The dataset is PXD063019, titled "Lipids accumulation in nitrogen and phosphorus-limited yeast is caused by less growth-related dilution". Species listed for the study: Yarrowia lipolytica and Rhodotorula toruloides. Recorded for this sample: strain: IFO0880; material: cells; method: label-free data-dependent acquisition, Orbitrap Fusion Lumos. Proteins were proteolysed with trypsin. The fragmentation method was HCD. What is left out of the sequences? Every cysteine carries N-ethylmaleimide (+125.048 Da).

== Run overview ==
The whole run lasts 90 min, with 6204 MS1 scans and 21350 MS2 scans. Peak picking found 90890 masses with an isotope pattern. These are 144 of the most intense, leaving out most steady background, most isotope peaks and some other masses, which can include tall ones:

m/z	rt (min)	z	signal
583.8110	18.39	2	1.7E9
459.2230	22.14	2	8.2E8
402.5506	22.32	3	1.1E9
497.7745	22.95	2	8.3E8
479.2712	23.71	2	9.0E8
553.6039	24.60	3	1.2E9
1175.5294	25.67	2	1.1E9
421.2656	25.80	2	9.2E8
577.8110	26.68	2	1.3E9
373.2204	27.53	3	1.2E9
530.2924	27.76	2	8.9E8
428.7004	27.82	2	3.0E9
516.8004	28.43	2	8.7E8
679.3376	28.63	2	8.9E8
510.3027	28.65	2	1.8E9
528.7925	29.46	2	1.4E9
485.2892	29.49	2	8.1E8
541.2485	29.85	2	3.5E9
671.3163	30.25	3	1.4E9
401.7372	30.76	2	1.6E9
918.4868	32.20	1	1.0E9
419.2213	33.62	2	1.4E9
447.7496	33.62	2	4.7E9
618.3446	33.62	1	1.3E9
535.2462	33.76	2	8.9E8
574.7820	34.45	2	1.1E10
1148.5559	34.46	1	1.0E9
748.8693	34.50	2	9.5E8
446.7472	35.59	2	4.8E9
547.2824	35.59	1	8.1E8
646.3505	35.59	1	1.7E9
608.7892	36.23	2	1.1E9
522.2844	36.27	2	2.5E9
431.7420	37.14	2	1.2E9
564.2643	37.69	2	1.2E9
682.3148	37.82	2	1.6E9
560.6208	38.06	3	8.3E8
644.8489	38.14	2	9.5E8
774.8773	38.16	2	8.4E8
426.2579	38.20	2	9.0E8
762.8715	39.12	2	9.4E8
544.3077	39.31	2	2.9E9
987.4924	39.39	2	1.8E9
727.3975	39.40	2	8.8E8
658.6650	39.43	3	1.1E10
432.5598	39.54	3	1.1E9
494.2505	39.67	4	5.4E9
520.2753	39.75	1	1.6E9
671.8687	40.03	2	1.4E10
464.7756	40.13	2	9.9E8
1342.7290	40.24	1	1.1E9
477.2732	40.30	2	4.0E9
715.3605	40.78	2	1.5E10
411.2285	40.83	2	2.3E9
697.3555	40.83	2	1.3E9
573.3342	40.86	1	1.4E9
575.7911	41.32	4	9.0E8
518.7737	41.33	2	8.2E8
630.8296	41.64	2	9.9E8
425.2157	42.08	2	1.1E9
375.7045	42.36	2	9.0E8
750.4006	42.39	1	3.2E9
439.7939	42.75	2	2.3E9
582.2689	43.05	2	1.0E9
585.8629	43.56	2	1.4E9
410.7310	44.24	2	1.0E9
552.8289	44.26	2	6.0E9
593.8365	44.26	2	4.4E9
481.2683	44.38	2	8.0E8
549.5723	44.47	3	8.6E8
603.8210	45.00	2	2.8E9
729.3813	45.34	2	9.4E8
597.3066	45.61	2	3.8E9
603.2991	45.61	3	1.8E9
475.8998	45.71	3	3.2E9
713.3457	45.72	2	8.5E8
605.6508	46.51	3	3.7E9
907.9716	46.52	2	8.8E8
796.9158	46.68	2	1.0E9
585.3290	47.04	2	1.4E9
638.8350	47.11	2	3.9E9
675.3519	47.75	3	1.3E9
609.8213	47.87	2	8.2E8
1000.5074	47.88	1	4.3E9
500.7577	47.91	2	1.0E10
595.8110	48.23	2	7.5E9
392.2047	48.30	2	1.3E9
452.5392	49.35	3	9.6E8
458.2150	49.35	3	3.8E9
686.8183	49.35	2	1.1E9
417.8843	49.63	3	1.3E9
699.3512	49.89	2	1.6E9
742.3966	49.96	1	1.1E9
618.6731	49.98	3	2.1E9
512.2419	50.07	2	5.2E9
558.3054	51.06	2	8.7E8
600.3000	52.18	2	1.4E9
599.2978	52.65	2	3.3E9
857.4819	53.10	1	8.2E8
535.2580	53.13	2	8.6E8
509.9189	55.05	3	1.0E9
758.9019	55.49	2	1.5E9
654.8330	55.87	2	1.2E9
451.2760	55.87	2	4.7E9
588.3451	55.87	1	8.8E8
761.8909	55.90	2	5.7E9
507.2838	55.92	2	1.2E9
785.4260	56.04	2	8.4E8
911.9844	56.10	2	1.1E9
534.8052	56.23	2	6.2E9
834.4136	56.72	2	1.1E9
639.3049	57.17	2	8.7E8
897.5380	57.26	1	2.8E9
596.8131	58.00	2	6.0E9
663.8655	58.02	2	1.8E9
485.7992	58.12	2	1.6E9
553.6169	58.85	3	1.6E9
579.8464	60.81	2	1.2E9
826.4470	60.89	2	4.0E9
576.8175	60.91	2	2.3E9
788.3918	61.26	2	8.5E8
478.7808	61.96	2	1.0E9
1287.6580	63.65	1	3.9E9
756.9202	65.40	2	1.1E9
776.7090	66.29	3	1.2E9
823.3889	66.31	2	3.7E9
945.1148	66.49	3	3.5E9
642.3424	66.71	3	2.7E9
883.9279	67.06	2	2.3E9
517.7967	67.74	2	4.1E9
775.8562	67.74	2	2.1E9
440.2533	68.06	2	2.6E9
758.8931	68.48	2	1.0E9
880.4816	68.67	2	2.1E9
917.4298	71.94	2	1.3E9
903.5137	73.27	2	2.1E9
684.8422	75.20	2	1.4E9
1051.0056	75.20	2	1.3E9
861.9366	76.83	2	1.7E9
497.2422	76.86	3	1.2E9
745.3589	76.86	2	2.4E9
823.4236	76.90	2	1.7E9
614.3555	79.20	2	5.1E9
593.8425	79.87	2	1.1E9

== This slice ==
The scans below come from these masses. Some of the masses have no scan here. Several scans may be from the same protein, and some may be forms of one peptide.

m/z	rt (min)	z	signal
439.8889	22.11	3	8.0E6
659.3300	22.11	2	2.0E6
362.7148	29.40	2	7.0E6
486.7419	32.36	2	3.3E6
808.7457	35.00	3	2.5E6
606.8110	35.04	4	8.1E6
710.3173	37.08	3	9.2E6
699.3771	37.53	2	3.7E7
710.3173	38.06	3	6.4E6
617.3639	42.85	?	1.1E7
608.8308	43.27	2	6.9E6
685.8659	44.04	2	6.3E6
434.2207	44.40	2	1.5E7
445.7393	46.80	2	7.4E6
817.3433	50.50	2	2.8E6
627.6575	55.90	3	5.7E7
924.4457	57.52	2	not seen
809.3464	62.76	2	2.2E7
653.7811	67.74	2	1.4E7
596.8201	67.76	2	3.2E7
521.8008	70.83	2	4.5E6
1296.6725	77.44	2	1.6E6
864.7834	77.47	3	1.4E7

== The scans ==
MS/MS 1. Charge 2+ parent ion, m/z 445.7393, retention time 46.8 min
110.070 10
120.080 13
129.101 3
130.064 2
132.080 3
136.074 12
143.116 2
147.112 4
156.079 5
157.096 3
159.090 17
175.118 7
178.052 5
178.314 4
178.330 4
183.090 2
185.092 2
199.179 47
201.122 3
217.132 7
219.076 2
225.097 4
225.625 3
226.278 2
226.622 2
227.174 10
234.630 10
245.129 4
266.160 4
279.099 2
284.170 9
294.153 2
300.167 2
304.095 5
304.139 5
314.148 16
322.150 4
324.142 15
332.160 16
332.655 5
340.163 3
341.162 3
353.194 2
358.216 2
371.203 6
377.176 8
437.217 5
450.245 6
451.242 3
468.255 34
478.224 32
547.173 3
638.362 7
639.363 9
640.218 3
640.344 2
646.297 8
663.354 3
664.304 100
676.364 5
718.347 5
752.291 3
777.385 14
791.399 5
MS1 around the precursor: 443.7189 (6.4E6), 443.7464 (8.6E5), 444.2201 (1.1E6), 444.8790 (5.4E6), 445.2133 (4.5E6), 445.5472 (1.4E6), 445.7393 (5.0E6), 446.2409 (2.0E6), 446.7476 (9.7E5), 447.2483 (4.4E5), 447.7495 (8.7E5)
Proposed peptide: LLWTSDR - moderate, 75%
Protein: BY PROTMAP: gi|814539774|emb|CEQ42897.1| SPOSA6832_04768, partial [Sporidiobolus salmonicolor] (FGENESH: predicted gene_5.596, A0A0K3CF87), if the peptide is right
Ions assigned:
- y_1, 175.118
- y_3, 377.176
- y_4, 478.224
- y_5, 664.304
- y_5²⁺, 332.655
- y_6, 777.385
- b_2, 227.174
- y_5-H2O, 646.297
- y_5-NH3²⁺, 324.142
- a_2, 199.179
- int LW, 300.167
- imm W, 159.090

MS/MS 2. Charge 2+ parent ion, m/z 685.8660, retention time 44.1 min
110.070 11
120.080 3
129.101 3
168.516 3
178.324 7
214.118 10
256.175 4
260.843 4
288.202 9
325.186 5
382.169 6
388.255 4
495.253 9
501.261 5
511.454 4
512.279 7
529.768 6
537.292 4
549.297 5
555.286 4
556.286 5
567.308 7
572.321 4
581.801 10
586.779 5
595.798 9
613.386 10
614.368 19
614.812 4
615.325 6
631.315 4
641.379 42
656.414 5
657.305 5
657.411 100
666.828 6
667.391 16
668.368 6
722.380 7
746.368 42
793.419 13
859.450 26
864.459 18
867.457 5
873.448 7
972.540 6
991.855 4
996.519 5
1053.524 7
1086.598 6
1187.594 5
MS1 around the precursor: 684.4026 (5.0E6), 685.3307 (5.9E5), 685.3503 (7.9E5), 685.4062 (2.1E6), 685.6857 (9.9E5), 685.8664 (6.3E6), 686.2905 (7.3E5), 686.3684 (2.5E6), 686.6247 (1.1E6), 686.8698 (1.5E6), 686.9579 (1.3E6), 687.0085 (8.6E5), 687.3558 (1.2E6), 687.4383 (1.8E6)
Proposed peptide: no reliable match

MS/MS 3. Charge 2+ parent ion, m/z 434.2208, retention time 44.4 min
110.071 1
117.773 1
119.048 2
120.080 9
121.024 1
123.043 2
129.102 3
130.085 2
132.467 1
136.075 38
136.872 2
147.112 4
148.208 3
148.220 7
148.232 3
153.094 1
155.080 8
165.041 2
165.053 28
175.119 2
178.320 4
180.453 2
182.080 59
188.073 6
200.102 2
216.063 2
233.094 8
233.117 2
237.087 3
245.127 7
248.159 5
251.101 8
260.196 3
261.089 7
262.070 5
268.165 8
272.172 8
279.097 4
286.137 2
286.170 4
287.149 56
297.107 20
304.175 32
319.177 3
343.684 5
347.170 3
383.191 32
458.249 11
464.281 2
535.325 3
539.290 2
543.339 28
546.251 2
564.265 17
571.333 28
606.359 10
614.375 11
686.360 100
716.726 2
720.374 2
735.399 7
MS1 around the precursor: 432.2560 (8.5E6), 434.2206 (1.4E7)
Proposed peptide: FRPGLDY - high, 95%
Protein: uS12 prolyl 3,4-dihydroxylase (AAT19DRAFT_12793, A0A2T0ACP0)
Ions assigned:
- y_1, 182.080
- y_2, 297.107
- y_5, 564.265
- b_2, 304.175
- b_4, 458.249
- b_5, 571.333
- b_5²⁺, 286.170
- b_6, 686.360
- b_6²⁺, 343.684
- y_2-H2O, 279.097
- y_5-H2O, 546.251
- b_2-NH3, 287.149
- a_5, 543.339
- int PG, 155.080
- int PGL, 268.165
- int GLD, 286.137
- int PGLD, 383.191
- imm F, 120.080
- imm Y, 136.075

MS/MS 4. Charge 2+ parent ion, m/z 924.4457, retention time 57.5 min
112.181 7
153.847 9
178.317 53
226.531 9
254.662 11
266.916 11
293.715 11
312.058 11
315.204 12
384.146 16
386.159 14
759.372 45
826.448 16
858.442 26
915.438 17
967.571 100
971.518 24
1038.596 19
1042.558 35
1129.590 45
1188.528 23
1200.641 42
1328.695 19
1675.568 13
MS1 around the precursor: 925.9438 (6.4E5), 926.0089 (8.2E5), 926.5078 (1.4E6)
Proposed peptide: FGAEDGAASALVGGVGQGER - high, 90%
Protein: RHTO0S11e02938g1_1 (RHTO0S_11e02938g, A0A061BCQ2)
Ions assigned:
- y_8, 759.372
- y_9, 858.442
- y_10, 971.518
- y_11, 1042.558
- y_12, 1129.590
- y_13, 1200.641
- y_15, 1328.695
- p-H2O²⁺, 915.438

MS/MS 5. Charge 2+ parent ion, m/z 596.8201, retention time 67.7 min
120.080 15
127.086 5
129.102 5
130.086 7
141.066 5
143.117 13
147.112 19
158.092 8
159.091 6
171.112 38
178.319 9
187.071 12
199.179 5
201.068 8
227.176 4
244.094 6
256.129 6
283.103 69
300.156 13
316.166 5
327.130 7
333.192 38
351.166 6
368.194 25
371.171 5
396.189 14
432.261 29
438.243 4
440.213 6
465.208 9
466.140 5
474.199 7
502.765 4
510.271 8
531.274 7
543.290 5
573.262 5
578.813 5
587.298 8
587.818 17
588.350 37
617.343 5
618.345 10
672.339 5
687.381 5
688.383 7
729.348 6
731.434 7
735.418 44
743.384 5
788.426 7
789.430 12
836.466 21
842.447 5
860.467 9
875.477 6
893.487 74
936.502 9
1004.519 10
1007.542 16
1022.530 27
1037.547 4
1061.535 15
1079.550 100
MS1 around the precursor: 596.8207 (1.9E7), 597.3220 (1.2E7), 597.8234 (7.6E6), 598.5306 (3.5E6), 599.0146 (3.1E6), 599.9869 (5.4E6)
Proposed peptide: LGEGTFGVVWK - very high, 99%
Protein: [RNA-polymerase]-subunit kinase (RHTO0S_06e01310g, A0A061AUW9)
Ions assigned:
- y_1, 147.112
- y_2, 333.192
- y_3, 432.261
- y_5, 588.350
- y_6, 735.418
- y_7, 836.466
- y_8, 893.487
- y_9, 1022.530
- y_10, 1079.550
- b_2, 171.112
- b_3, 300.156
- y_1-H2O, 129.102
- y_1-NH3, 130.086
- y_2-NH3, 316.166
- y_8-H2O, 875.477
- y_8-H2O²⁺, 438.243
- y_9-H2O, 1004.519
- y_9-H2O²⁺, 502.765
- y_10-H2O, 1061.535
- y_10-H2O²⁺, 531.274
- b_5-H2O, 440.213
- b_9-H2O, 842.447
- a_2, 143.117
- p-H2O²⁺, 587.818
- int GE, 187.071
- int GEG, 244.094
- imm F, 120.080
- imm W, 159.091

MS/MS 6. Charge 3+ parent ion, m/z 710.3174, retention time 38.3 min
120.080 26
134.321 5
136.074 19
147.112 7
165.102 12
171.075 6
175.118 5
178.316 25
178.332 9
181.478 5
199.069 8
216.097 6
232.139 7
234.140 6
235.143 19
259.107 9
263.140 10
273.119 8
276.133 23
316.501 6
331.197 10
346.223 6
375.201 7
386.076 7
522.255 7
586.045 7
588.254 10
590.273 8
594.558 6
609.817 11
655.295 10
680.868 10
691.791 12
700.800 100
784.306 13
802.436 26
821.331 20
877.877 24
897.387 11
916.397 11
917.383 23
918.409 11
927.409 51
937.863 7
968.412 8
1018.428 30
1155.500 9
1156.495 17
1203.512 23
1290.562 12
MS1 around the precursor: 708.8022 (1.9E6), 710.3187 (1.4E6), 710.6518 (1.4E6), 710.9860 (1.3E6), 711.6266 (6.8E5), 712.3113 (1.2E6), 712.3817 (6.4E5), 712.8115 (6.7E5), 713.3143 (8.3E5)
Proposed peptide: FQVLNQDEHDEENEAPSK - high, 90%
Protein: protein-histidine N-methyltransferase (FGENESH: predicted gene_7.324, A0A0K3CGI1)
Ions assigned:
- y_1, 147.112
- y_3, 331.197
- y_9, 1018.428
- y_14²⁺, 821.331
- y_15²⁺, 877.877
- y_16²⁺, 927.409
- b_2, 276.133
- b_3, 375.201
- y_16-H2O²⁺, 918.409
- b_2-NH3, 259.107
- imm F, 120.080

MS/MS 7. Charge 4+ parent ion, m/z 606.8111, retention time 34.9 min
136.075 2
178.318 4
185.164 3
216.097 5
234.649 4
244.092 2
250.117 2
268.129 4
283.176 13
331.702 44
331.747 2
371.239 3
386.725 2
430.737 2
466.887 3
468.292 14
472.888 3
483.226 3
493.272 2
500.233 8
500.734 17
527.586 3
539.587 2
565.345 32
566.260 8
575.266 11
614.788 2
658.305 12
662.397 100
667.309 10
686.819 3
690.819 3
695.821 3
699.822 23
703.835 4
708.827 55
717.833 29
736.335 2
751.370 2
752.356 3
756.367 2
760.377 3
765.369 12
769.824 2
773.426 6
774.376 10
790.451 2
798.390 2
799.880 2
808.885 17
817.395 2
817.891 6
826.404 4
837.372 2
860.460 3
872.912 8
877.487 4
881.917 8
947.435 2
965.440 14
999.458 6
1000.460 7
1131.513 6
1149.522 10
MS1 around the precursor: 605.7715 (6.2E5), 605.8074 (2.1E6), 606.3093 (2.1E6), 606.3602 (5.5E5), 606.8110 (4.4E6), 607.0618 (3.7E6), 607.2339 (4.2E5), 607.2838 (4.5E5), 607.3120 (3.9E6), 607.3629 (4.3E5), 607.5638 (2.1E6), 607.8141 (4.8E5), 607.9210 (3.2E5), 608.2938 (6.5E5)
Proposed peptide: SSSISHHTQPSPSTLSQPPPPVR - very high, 99%
Protein: BY PROTMAP: gi|472580749|gb|EMS18527.1| AMP-activated protein kinase beta subunit [Rhodosporidium toruloides NP11] gi|647402975|emb|CDR49163.1| RHTO0S23e02014g1_1 [Rhodosporidium toruloides] (FGENESH: predicted gene_1.14, A0A0K3C5N9)
Ions assigned:
- y_3, 371.239
- y_4, 468.292
- y_4²⁺, 234.649
- y_5, 565.345
- y_5²⁺, 283.176
- y_6, 662.397
- y_6²⁺, 331.702
- y_7, 790.451
- y_8, 877.487
- b_7, 736.335
- b_9, 965.440
- b_9²⁺, 483.226
- b_11, 1149.522
- b_11²⁺, 575.266
- b_13²⁺, 667.309
- b_14²⁺, 717.833
- b_15²⁺, 774.376
- b_16²⁺, 817.891
- b_17²⁺, 881.917
- y_7-NH3, 773.426
- y_8-NH3, 860.460
- y_8-NH3²⁺, 430.737
- b_3-H2O, 244.092
- b_9-H2O, 947.435
- b_11-H2O, 1131.513
- b_11-H2O²⁺, 566.260
- b_12-H2O²⁺, 614.788
- b_13-H2O²⁺, 658.305
- b_14-H2O²⁺, 708.827
- b_15-H2O²⁺, 765.369
- b_16-H2O²⁺, 808.885
- b_17-H2O²⁺, 872.912
- int SQ, 216.097

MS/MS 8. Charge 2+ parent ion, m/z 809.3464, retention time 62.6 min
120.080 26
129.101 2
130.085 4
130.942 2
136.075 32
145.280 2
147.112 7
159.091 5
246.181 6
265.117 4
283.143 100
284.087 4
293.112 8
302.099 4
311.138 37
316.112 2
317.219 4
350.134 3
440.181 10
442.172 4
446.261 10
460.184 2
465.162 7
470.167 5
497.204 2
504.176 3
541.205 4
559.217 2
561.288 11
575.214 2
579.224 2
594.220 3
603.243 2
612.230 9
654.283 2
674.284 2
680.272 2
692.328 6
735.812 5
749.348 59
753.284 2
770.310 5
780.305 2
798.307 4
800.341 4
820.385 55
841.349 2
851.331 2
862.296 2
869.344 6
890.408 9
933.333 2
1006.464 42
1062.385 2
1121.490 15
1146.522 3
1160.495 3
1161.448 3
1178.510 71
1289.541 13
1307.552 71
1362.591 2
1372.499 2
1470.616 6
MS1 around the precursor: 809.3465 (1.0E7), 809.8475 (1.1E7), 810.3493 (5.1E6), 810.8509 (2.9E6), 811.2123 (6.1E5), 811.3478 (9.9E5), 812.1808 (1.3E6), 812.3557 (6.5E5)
Proposed peptide: FYEGDWAGMDEAVK - very high, 99%
Protein: protein-histidine N-methyltransferase (FGENESH: predicted gene_7.324, A0A0K3CGI1)
Ions assigned:
- y_1, 147.112
- y_2, 246.181
- y_3, 317.219
- y_4, 446.261
- y_5, 561.288
- y_6, 692.328
- y_7, 749.348
- y_8, 820.385
- y_9, 1006.464
- y_10, 1121.490
- y_11, 1178.510
- y_12, 1307.552
- y_12²⁺, 654.283
- y_13, 1470.616
- y_13²⁺, 735.812
- b_2, 311.138
- b_3, 440.181
- b_4, 497.204
- b_5, 612.230
- b_6, 798.307
- b_7, 869.344
- y_1-H2O, 129.101
- y_1-NH3, 130.085
- y_11-H2O, 1160.495
- y_12-H2O, 1289.541
- b_5-H2O, 594.220
- b_7-H2O, 851.331
- a_2, 283.143
- a_6, 770.310
- a_7, 841.349
- p-H2O²⁺, 800.341
- int YE-CO, 265.117
- int EGD-H2O, 284.087
- int YE, 293.112
- int EGD, 302.099
- int DEA, 316.112
- int YEG, 350.134
- int YEGD, 465.162
- imm F, 120.080
- imm Y, 136.075
- imm W, 159.091

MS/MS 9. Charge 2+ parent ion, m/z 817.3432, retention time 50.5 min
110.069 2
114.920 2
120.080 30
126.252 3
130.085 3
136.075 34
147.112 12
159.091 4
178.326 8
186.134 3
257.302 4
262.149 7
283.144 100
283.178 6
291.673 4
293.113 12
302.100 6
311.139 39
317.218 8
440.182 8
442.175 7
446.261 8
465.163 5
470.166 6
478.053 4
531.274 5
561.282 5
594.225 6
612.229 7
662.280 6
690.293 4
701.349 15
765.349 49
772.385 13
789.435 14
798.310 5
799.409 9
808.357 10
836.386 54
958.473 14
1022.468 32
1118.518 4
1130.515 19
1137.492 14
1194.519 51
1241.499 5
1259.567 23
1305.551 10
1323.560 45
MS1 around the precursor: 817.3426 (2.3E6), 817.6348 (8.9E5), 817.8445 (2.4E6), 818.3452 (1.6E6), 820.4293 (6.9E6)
Compared with scan 8, this peptide measures about 15.99 Da heavier. Recurring here: that scan's b_2, b_3, b_5, b_6, y_1, y_3, y_4 and y_5. Moved by the same mass: that scan's y_7 to 765.349, y_8 to 836.386, y_9 to 1022.468, y_10 to 1137.492, y_11 to 1194.519.
Proposed peptide: FYEGDWAGM[Oxidation]DEAVK - very high, 99%
Protein: protein-histidine N-methyltransferase (FGENESH: predicted gene_7.324, A0A0K3CGI1)
Ions assigned:
- y_1, 147.112
- y_3, 317.218
- y_4, 446.261
- y_5, 561.282
- y_7, 765.349
- y_8, 836.386
- y_9, 1022.468
- y_10, 1137.492
- y_11, 1194.519
- y_12, 1323.560
- y_12²⁺, 662.280
- b_2, 311.139
- b_3, 440.182
- b_5, 612.229
- b_6, 798.310
- y_1-NH3, 130.085
- y_7-CH4SO, 701.349
- y_8-CH4SO, 772.385
- y_11-CH4SO, 1130.515
- y_12-H2O, 1305.551
- b_5-H2O, 594.225
- a_2, 283.144
- int YE, 293.113
- int EGD, 302.100
- int YEGD, 465.163
- imm F, 120.080
- imm Y, 136.075
- imm W, 159.091

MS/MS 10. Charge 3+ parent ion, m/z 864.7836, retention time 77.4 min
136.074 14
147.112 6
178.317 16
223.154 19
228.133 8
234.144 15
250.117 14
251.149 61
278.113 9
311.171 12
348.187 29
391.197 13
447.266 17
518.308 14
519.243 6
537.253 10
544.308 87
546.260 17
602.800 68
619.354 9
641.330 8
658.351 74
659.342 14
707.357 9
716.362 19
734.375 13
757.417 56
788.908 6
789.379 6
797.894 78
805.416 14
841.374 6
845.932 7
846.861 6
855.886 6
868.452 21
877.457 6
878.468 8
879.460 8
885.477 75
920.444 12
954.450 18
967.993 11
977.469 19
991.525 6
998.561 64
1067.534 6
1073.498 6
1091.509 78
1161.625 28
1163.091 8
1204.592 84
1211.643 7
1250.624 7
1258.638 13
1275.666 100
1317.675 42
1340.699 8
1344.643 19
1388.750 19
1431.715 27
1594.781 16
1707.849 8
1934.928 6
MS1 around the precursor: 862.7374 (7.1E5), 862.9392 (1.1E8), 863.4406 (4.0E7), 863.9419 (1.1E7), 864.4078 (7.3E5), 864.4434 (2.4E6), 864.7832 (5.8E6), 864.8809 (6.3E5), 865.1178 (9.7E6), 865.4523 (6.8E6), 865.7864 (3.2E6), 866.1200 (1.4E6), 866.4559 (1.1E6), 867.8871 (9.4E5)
Proposed peptide: HLPVATDADGNLINYLQVNPVNSK - very high, 99%
Protein: BY PROTMAP: gi|472580749|gb|EMS18527.1| AMP-activated protein kinase beta subunit [Rhodosporidium toruloides NP11] gi|647402975|emb|CDR49163.1| RHTO0S23e02014g1_1 [Rhodosporidium toruloides] (FGENESH: predicted gene_1.14, A0A0K3C5N9)
Ions assigned:
- y_1, 147.112
- y_2, 234.144
- y_3, 348.187
- y_5, 544.308
- y_6, 658.351
- y_7, 757.417
- y_8, 885.477
- y_9, 998.561
- y_10, 1161.625
- y_11, 1275.666
- y_12, 1388.750
- b_2, 251.149
- b_4, 447.266
- b_5, 518.308
- b_6, 619.354
- b_7, 734.375
- b_8, 805.416
- b_9, 920.444
- b_10, 977.469
- b_11, 1091.509
- b_11²⁺, 546.260
- b_12, 1204.592
- b_12²⁺, 602.800
- b_13, 1317.675
- b_13²⁺, 659.342
- b_14, 1431.715
- b_14²⁺, 716.362
- b_15, 1594.781
- b_15²⁺, 797.894
- b_18²⁺, 967.993
- y_8-NH3, 868.452
- y_11-NH3, 1258.638
- y_22-NH3²⁺, 1163.091
- b_11-H2O, 1073.498
- b_11-H2O²⁺, 537.253
- b_14-H2O²⁺, 707.357
- b_15-NH3²⁺, 789.379
- a_2, 223.154
- int NL, 228.133
- int NY-CO, 250.117
- int NY, 278.113
- int VNP, 311.171
- int INY, 391.197
- imm Y, 136.074

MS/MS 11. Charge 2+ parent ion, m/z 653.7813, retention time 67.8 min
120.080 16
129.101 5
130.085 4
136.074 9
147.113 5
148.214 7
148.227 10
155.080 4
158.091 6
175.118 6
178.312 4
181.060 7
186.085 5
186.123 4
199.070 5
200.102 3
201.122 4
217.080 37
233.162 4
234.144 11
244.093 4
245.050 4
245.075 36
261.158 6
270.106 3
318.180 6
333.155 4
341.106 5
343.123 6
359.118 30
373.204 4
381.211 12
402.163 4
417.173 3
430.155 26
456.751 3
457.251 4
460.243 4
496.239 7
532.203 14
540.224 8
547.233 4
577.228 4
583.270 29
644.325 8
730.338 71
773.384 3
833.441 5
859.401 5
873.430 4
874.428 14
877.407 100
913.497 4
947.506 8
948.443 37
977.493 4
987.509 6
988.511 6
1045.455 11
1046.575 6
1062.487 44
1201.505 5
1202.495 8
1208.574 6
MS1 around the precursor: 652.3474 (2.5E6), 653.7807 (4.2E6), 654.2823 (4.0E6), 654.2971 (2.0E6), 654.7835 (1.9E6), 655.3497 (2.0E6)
Proposed peptide: DENAFFSDFSK - very high, 99%
Protein: Peroxidase (FGENESH: predicted gene_3.362, A0A0K3CBX9)
Ions assigned:
- y_1, 147.113
- y_2, 234.144
- y_3, 381.211
- y_4, 496.239
- y_5, 583.270
- y_6, 730.338
- y_7, 877.407
- y_8, 948.443
- y_9, 1062.487
- b_2, 245.075
- b_3, 359.118
- b_4, 430.155
- b_5, 577.228
- y_1-H2O, 129.101
- y_1-NH3, 130.085
- y_7-H2O, 859.401
- y_9-NH3, 1045.455
- b_3-H2O, 341.106
- a_2, 217.080
- a_4, 402.163
- int NA-CO, 158.091
- int NA, 186.085
- int EN, 244.093
- int NAF, 333.155
- imm F, 120.080

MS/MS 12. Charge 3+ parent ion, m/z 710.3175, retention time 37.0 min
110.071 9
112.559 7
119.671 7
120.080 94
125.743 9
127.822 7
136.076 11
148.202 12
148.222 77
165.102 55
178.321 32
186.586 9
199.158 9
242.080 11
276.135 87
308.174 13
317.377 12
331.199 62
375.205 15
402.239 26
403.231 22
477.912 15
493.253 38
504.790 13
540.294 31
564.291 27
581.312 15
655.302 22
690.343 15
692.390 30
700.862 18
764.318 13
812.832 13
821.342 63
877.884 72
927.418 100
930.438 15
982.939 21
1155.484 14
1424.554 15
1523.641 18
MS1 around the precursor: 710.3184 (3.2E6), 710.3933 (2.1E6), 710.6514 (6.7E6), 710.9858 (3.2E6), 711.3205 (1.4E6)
The same precursor as scan 6. Recurring here: that scan's b_2, b_3, y_3, y_14²⁺, y_15²⁺ and y_16²⁺.
Proposed peptide: FQVLNQDEHDEENEAPSK - high, 90%
Protein: protein-histidine N-methyltransferase (FGENESH: predicted gene_7.324, A0A0K3CGI1)
Ions assigned:
- y_3, 331.199
- y_4, 402.239
- y_10, 1155.484
- y_13²⁺, 764.318
- y_14²⁺, 821.342
- y_15²⁺, 877.884
- y_16²⁺, 927.418
- b_2, 276.135
- b_3, 375.205
- y_14-NH3²⁺, 812.832
- y_17-NH3²⁺, 982.939
- imm H, 110.071
- imm F, 120.080

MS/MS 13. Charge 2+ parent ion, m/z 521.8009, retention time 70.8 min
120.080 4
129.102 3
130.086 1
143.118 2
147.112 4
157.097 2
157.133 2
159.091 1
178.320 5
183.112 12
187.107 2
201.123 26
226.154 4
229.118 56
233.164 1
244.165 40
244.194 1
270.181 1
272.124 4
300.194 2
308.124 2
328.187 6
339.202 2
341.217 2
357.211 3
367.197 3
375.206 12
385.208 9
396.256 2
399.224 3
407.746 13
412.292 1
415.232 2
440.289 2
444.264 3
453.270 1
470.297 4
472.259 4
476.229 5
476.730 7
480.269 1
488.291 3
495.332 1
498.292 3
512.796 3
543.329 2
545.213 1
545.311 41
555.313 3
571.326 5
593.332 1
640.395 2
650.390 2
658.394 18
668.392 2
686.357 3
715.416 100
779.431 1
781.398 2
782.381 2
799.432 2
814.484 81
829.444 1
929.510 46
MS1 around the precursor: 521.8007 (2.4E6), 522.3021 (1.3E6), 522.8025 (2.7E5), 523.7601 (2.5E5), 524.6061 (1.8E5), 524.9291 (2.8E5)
Proposed peptide: LDVGLGLMPK - very high, 99%
Protein: uS12 prolyl 3,4-dihydroxylase (AAT19DRAFT_12793, A0A2T0ACP0)
Ions assigned:
- y_1, 147.112
- y_2, 244.165
- y_3, 375.206
- y_4, 488.291
- y_5, 545.311
- y_6, 658.394
- y_7, 715.416
- y_8, 814.484
- y_8²⁺, 407.746
- y_9, 929.510
- b_2, 229.118
- b_3, 328.187
- b_4, 385.208
- b_5, 498.292
- b_6, 555.313
- b_7, 668.392
- b_8, 799.432
- y_1-H2O, 129.102
- y_1-NH3, 130.086
- y_2-H2O, 226.154
- b_4-H2O, 367.197
- b_7-H2O, 650.390
- a_2, 201.123
- a_3, 300.194
- a_4, 357.211
- a_5, 470.297
- p-H2O²⁺, 512.796
- int VG, 157.097
- int VGL, 270.181
- int DVG, 272.124
- int GLGL, 341.217

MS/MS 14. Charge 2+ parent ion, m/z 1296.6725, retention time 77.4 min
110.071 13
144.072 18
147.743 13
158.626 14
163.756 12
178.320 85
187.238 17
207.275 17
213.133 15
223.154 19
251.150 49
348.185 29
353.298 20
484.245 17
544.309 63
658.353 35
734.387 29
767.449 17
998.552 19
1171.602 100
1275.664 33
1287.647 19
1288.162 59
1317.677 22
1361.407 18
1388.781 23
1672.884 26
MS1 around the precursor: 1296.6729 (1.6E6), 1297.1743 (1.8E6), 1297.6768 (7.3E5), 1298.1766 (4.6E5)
Same neutral mass as scan 10, in a different charge state and at about the same time. The peaks in common include that scan's b_7, b_13, y_3, y_5, y_6, y_9, y_11 and y_12.
Proposed peptide: HLPVATDADGNLINYLQVNPVNSK - high, 90%
Protein: BY PROTMAP: gi|472580749|gb|EMS18527.1| AMP-activated protein kinase beta subunit [Rhodosporidium toruloides NP11] gi|647402975|emb|CDR49163.1| RHTO0S23e02014g1_1 [Rhodosporidium toruloides] (FGENESH: predicted gene_1.14, A0A0K3C5N9)
Ions assigned:
- y_3, 348.185
- y_5, 544.309
- y_6, 658.353
- y_9, 998.552
- y_11, 1275.664
- y_12, 1388.781
- y_15, 1672.884
- y_22²⁺, 1171.602
- b_2, 251.150
- b_7, 734.387
- b_13, 1317.677
- a_2, 223.154
- p-H2O²⁺, 1287.647
- p-NH3²⁺, 1288.162
- imm H, 110.071

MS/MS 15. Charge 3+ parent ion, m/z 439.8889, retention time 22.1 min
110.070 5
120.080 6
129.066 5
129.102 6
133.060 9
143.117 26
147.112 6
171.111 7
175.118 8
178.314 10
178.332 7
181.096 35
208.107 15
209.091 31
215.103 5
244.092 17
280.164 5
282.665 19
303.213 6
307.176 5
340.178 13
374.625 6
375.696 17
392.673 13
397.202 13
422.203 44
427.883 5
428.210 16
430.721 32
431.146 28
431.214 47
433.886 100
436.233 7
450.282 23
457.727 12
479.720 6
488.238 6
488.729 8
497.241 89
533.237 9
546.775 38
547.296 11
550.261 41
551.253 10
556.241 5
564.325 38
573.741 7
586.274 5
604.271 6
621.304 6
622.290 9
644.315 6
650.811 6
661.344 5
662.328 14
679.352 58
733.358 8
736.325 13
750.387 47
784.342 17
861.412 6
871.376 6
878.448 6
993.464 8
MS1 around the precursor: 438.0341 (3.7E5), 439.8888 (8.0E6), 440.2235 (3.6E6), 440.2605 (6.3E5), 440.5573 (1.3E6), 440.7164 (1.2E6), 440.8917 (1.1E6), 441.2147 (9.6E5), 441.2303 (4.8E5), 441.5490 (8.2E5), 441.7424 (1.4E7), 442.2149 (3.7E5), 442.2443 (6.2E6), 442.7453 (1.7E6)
Proposed peptide: QPVDQADNFRK - very high, 99%
Protein: BY PROTMAP: gi|814539774|emb|CEQ42897.1| SPOSA6832_04768, partial [Sporidiobolus salmonicolor] (FGENESH: predicted gene_5.596, A0A0K3CF87)
Ions assigned:
- y_1, 147.112
- y_2, 303.213
- y_3, 450.282
- y_4, 564.325
- y_4²⁺, 282.665
- y_5, 679.352
- y_5²⁺, 340.178
- y_6, 750.387
- y_6²⁺, 375.696
- y_7, 878.448
- y_8, 993.464
- y_8²⁺, 497.241
- y_9²⁺, 546.775
- y_10³⁺, 397.202
- b_10²⁺, 586.274
- y_1-H2O, 129.102
- y_4-NH3, 547.296
- y_5-H2O, 661.344
- y_5-NH3, 662.328
- y_6-NH3, 733.358
- y_7-NH3, 861.412
- y_7-H2O²⁺, 430.721
- y_7-NH3²⁺, 431.214
- y_8-H2O²⁺, 488.238
- y_8-NH3²⁺, 488.729
- b_2-H2O, 208.107
- b_2-NH3, 209.091
- b_3-H2O, 307.176
- b_4-H2O, 422.203
- b_5-H2O, 550.261
- b_6-H2O, 621.304
- b_6-NH3, 622.290
- b_7-H2O, 736.325
- p-H2O³⁺, 433.886
- int VD, 215.103
- int DQ, 244.092
- imm F, 120.080

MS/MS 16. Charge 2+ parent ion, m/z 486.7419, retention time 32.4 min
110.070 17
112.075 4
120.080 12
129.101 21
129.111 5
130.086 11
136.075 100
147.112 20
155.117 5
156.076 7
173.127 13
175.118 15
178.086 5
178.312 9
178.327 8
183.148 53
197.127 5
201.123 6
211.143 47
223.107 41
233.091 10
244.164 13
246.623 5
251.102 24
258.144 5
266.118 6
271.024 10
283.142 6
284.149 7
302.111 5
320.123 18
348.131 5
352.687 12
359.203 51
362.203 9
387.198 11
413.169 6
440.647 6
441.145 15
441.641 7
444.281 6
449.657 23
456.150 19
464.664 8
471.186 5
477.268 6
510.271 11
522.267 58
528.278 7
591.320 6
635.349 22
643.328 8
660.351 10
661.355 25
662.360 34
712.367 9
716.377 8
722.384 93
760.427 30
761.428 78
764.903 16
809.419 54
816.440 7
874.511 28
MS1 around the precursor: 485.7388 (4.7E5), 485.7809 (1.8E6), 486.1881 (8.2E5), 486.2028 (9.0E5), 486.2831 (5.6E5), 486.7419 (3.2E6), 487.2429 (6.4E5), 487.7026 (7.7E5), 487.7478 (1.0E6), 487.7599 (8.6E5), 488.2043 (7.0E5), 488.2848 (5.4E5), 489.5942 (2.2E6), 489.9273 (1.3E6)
Proposed peptide: YSSLYPSR - very high, 98%
Protein: Dynactin subunit 4 (RHTO0S_13e00518g, A0A061BFQ2)
Ions assigned:
- y_1, 175.118
- y_3, 359.203
- y_4, 522.267
- y_5, 635.349
- y_6, 722.384
- y_7, 809.419
- b_2, 251.102
- y_6-H2O²⁺, 352.687
- b_2-H2O, 233.091
- b_3-H2O, 320.123
- a_2, 223.107
- int SL-CO, 173.127
- int SL, 201.123
- imm Y, 136.075

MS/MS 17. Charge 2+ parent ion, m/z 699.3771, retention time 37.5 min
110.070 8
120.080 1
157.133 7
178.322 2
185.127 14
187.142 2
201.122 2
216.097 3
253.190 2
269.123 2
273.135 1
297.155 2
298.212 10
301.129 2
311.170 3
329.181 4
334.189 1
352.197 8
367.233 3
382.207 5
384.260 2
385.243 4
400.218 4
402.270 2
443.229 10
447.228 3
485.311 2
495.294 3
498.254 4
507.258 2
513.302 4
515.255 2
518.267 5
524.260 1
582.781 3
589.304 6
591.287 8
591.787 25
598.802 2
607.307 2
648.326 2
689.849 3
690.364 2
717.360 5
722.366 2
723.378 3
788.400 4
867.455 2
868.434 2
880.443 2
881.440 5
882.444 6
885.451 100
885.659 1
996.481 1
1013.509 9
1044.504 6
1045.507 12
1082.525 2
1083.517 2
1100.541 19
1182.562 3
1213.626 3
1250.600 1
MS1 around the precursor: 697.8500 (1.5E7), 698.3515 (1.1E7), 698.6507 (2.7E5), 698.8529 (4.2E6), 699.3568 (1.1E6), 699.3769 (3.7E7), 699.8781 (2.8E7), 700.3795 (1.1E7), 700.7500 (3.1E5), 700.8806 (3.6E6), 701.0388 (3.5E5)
Proposed peptide: ALLSQPAQAASNAR - very high, 99%
Protein: Proteophosphoglycan ppg4 (FGENESH: predicted gene_1.741, A0A0K3C8R8)
Ions assigned:
- y_4, 447.228
- y_5, 518.267
- y_6, 589.304
- y_7, 717.360
- y_8, 788.400
- y_9, 885.451
- y_9²⁺, 443.229
- y_10, 1013.509
- y_10²⁺, 507.258
- y_11, 1100.541
- y_12, 1213.626
- b_2, 185.127
- b_3, 298.212
- b_4, 385.243
- b_5, 513.302
- y_10-NH3, 996.481
- y_10-H2O²⁺, 498.254
- y_11-H2O, 1082.525
- y_11-NH3, 1083.517
- y_12-NH3²⁺, 598.802
- b_4-H2O, 367.233
- b_5-H2O, 495.294
- a_2, 157.133
- p-H2O²⁺, 690.364
- int LS, 201.122
- int SQ, 216.097
- int QPA, 297.155
- int LSQ-H2O, 311.170
- int LSQ, 329.181

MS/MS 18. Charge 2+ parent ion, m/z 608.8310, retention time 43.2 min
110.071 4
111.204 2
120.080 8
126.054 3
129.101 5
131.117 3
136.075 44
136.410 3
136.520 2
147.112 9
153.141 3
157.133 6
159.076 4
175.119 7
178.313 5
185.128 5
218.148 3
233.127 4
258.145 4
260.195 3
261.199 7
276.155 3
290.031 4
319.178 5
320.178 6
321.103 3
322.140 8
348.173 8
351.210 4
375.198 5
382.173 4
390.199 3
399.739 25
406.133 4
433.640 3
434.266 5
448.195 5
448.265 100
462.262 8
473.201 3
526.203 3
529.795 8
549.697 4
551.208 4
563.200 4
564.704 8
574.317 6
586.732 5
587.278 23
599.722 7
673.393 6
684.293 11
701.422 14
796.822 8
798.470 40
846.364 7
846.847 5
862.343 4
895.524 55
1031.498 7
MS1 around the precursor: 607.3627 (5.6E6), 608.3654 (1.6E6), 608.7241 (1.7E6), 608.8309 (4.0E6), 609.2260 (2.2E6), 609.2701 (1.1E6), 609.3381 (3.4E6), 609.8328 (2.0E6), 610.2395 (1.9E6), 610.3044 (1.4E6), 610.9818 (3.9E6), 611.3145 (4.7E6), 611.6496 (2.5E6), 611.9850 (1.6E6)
Proposed peptide: SAYPPPSSLVAK - high, 90%
Protein: Proteophosphoglycan ppg4 (FGENESH: predicted gene_1.741, A0A0K3C8R8)
Ions assigned:
- y_1, 147.112
- y_2, 218.148
- y_7, 701.422
- y_7²⁺, 351.210
- y_8, 798.470
- y_8²⁺, 399.739
- y_9, 895.524
- y_9²⁺, 448.265
- y_10²⁺, 529.795
- b_2, 159.076
- b_3, 322.140
- y_1-H2O, 129.101
- imm Y, 136.075

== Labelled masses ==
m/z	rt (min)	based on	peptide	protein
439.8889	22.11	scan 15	QPVDQADNFRK	BY PROTMAP: gi|814539774|emb|CEQ42897.1| SPOSA6832_04768, partial [Sporidiobolus salmonicolor] (A0A0K3CF87)
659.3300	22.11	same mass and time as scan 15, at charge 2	QPVDQADNFRK	BY PROTMAP: gi|814539774|emb|CEQ42897.1| SPOSA6832_04768, partial [Sporidiobolus salmonicolor] (A0A0K3CF87)
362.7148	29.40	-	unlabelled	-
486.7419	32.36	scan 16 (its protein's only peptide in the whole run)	YSSLYPSR	Dynactin subunit 4 (A0A061BFQ2) (rests on one peptide)
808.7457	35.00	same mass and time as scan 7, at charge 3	SSSISHHTQPSPSTLSQPPPPVR	BY PROTMAP: gi|472580749|gb|EMS18527.1| AMP-activated protein kinase beta subunit [Rhodosporidium toruloides NP11] gi|647402975|emb|CDR49163.1| RHTO0S23e02014g1_1 [Rhodosporidium toruloides] (A0A0K3C5N9)
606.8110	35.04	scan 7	SSSISHHTQPSPSTLSQPPPPVR	BY PROTMAP: gi|472580749|gb|EMS18527.1| AMP-activated protein kinase beta subunit [Rhodosporidium toruloides NP11] gi|647402975|emb|CDR49163.1| RHTO0S23e02014g1_1 [Rhodosporidium toruloides] (A0A0K3C5N9)
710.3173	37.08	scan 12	FQVLNQDEHDEENEAPSK	protein-histidine N-methyltransferase (A0A0K3CGI1)
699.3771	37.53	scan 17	ALLSQPAQAASNAR	Proteophosphoglycan ppg4 (A0A0K3C8R8)
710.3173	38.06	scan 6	FQVLNQDEHDEENEAPSK	protein-histidine N-methyltransferase (A0A0K3CGI1)
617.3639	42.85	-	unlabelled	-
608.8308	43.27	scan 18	SAYPPPSSLVAK	Proteophosphoglycan ppg4 (A0A0K3C8R8)
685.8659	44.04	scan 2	unlabelled	-
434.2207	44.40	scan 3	FRPGLDY	uS12 prolyl 3,4-dihydroxylase (A0A2T0ACP0)
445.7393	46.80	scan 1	LLWTSDR (uncertain)	BY PROTMAP: gi|814539774|emb|CEQ42897.1| SPOSA6832_04768, partial [Sporidiobolus salmonicolor] (A0A0K3CF87), if the peptide is right
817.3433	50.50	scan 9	FYEGDWAGM[Oxidation]DEAVK	protein-histidine N-methyltransferase (A0A0K3CGI1)
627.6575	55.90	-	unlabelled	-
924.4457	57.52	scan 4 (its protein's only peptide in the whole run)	FGAEDGAASALVGGVGQGER	RHTO0S11e02938g1_1 (A0A061BCQ2) (rests on one peptide)
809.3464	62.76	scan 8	FYEGDWAGMDEAVK	protein-histidine N-methyltransferase (A0A0K3CGI1)
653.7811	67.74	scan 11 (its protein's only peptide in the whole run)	DENAFFSDFSK	Peroxidase (A0A0K3CBX9) (rests on one peptide)
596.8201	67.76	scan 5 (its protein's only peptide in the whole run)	LGEGTFGVVWK	[RNA-polymerase]-subunit kinase (A0A061AUW9) (rests on one peptide)
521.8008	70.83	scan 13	LDVGLGLMPK	uS12 prolyl 3,4-dihydroxylase (A0A2T0ACP0)
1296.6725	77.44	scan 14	HLPVATDADGNLINYLQVNPVNSK	BY PROTMAP: gi|472580749|gb|EMS18527.1| AMP-activated protein kinase beta subunit [Rhodosporidium toruloides NP11] gi|647402975|emb|CDR49163.1| RHTO0S23e02014g1_1 [Rhodosporidium toruloides] (A0A0K3C5N9)
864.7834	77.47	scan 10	HLPVATDADGNLINYLQVNPVNSK	BY PROTMAP: gi|472580749|gb|EMS18527.1| AMP-activated protein kinase beta subunit [Rhodosporidium toruloides NP11] gi|647402975|emb|CDR49163.1| RHTO0S23e02014g1_1 [Rhodosporidium toruloides] (A0A0K3C5N9)

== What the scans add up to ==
- Scans 3 and 13: 2 peptides of uS12 prolyl 3,4-dihydroxylase (AAT19DRAFT_12793, A0A2T0ACP0). These scans cover residues 455-461 and 478-487 of its 615 residues.
- Scans 6, 8, 9 and 12: 2 peptides of protein-histidine N-methyltransferase (FGENESH: predicted gene_7.324, A0A0K3CGI1). These scans cover residues 93-110 and 278-291 of its 393 residues.
- Scans 7, 10 and 14: 2 peptides of BY PROTMAP: gi|472580749|gb|EMS18527.1| AMP-activated protein kinase beta subunit [Rhodosporidium toruloides NP11] gi|647402975|emb|CDR49163.1| RHTO0S23e02014g1_1 [Rhodosporidium toruloides] (FGENESH: predicted gene_1.14, A0A0K3C5N9). These scans cover residues 78-100 and 567-590 of its 799 residues.
- Scans 17 and 18: 2 peptides of Proteophosphoglycan ppg4 (FGENESH: predicted gene_1.741, A0A0K3C8R8). These scans cover residues 656-667 and 728-741 of its 1307 residues.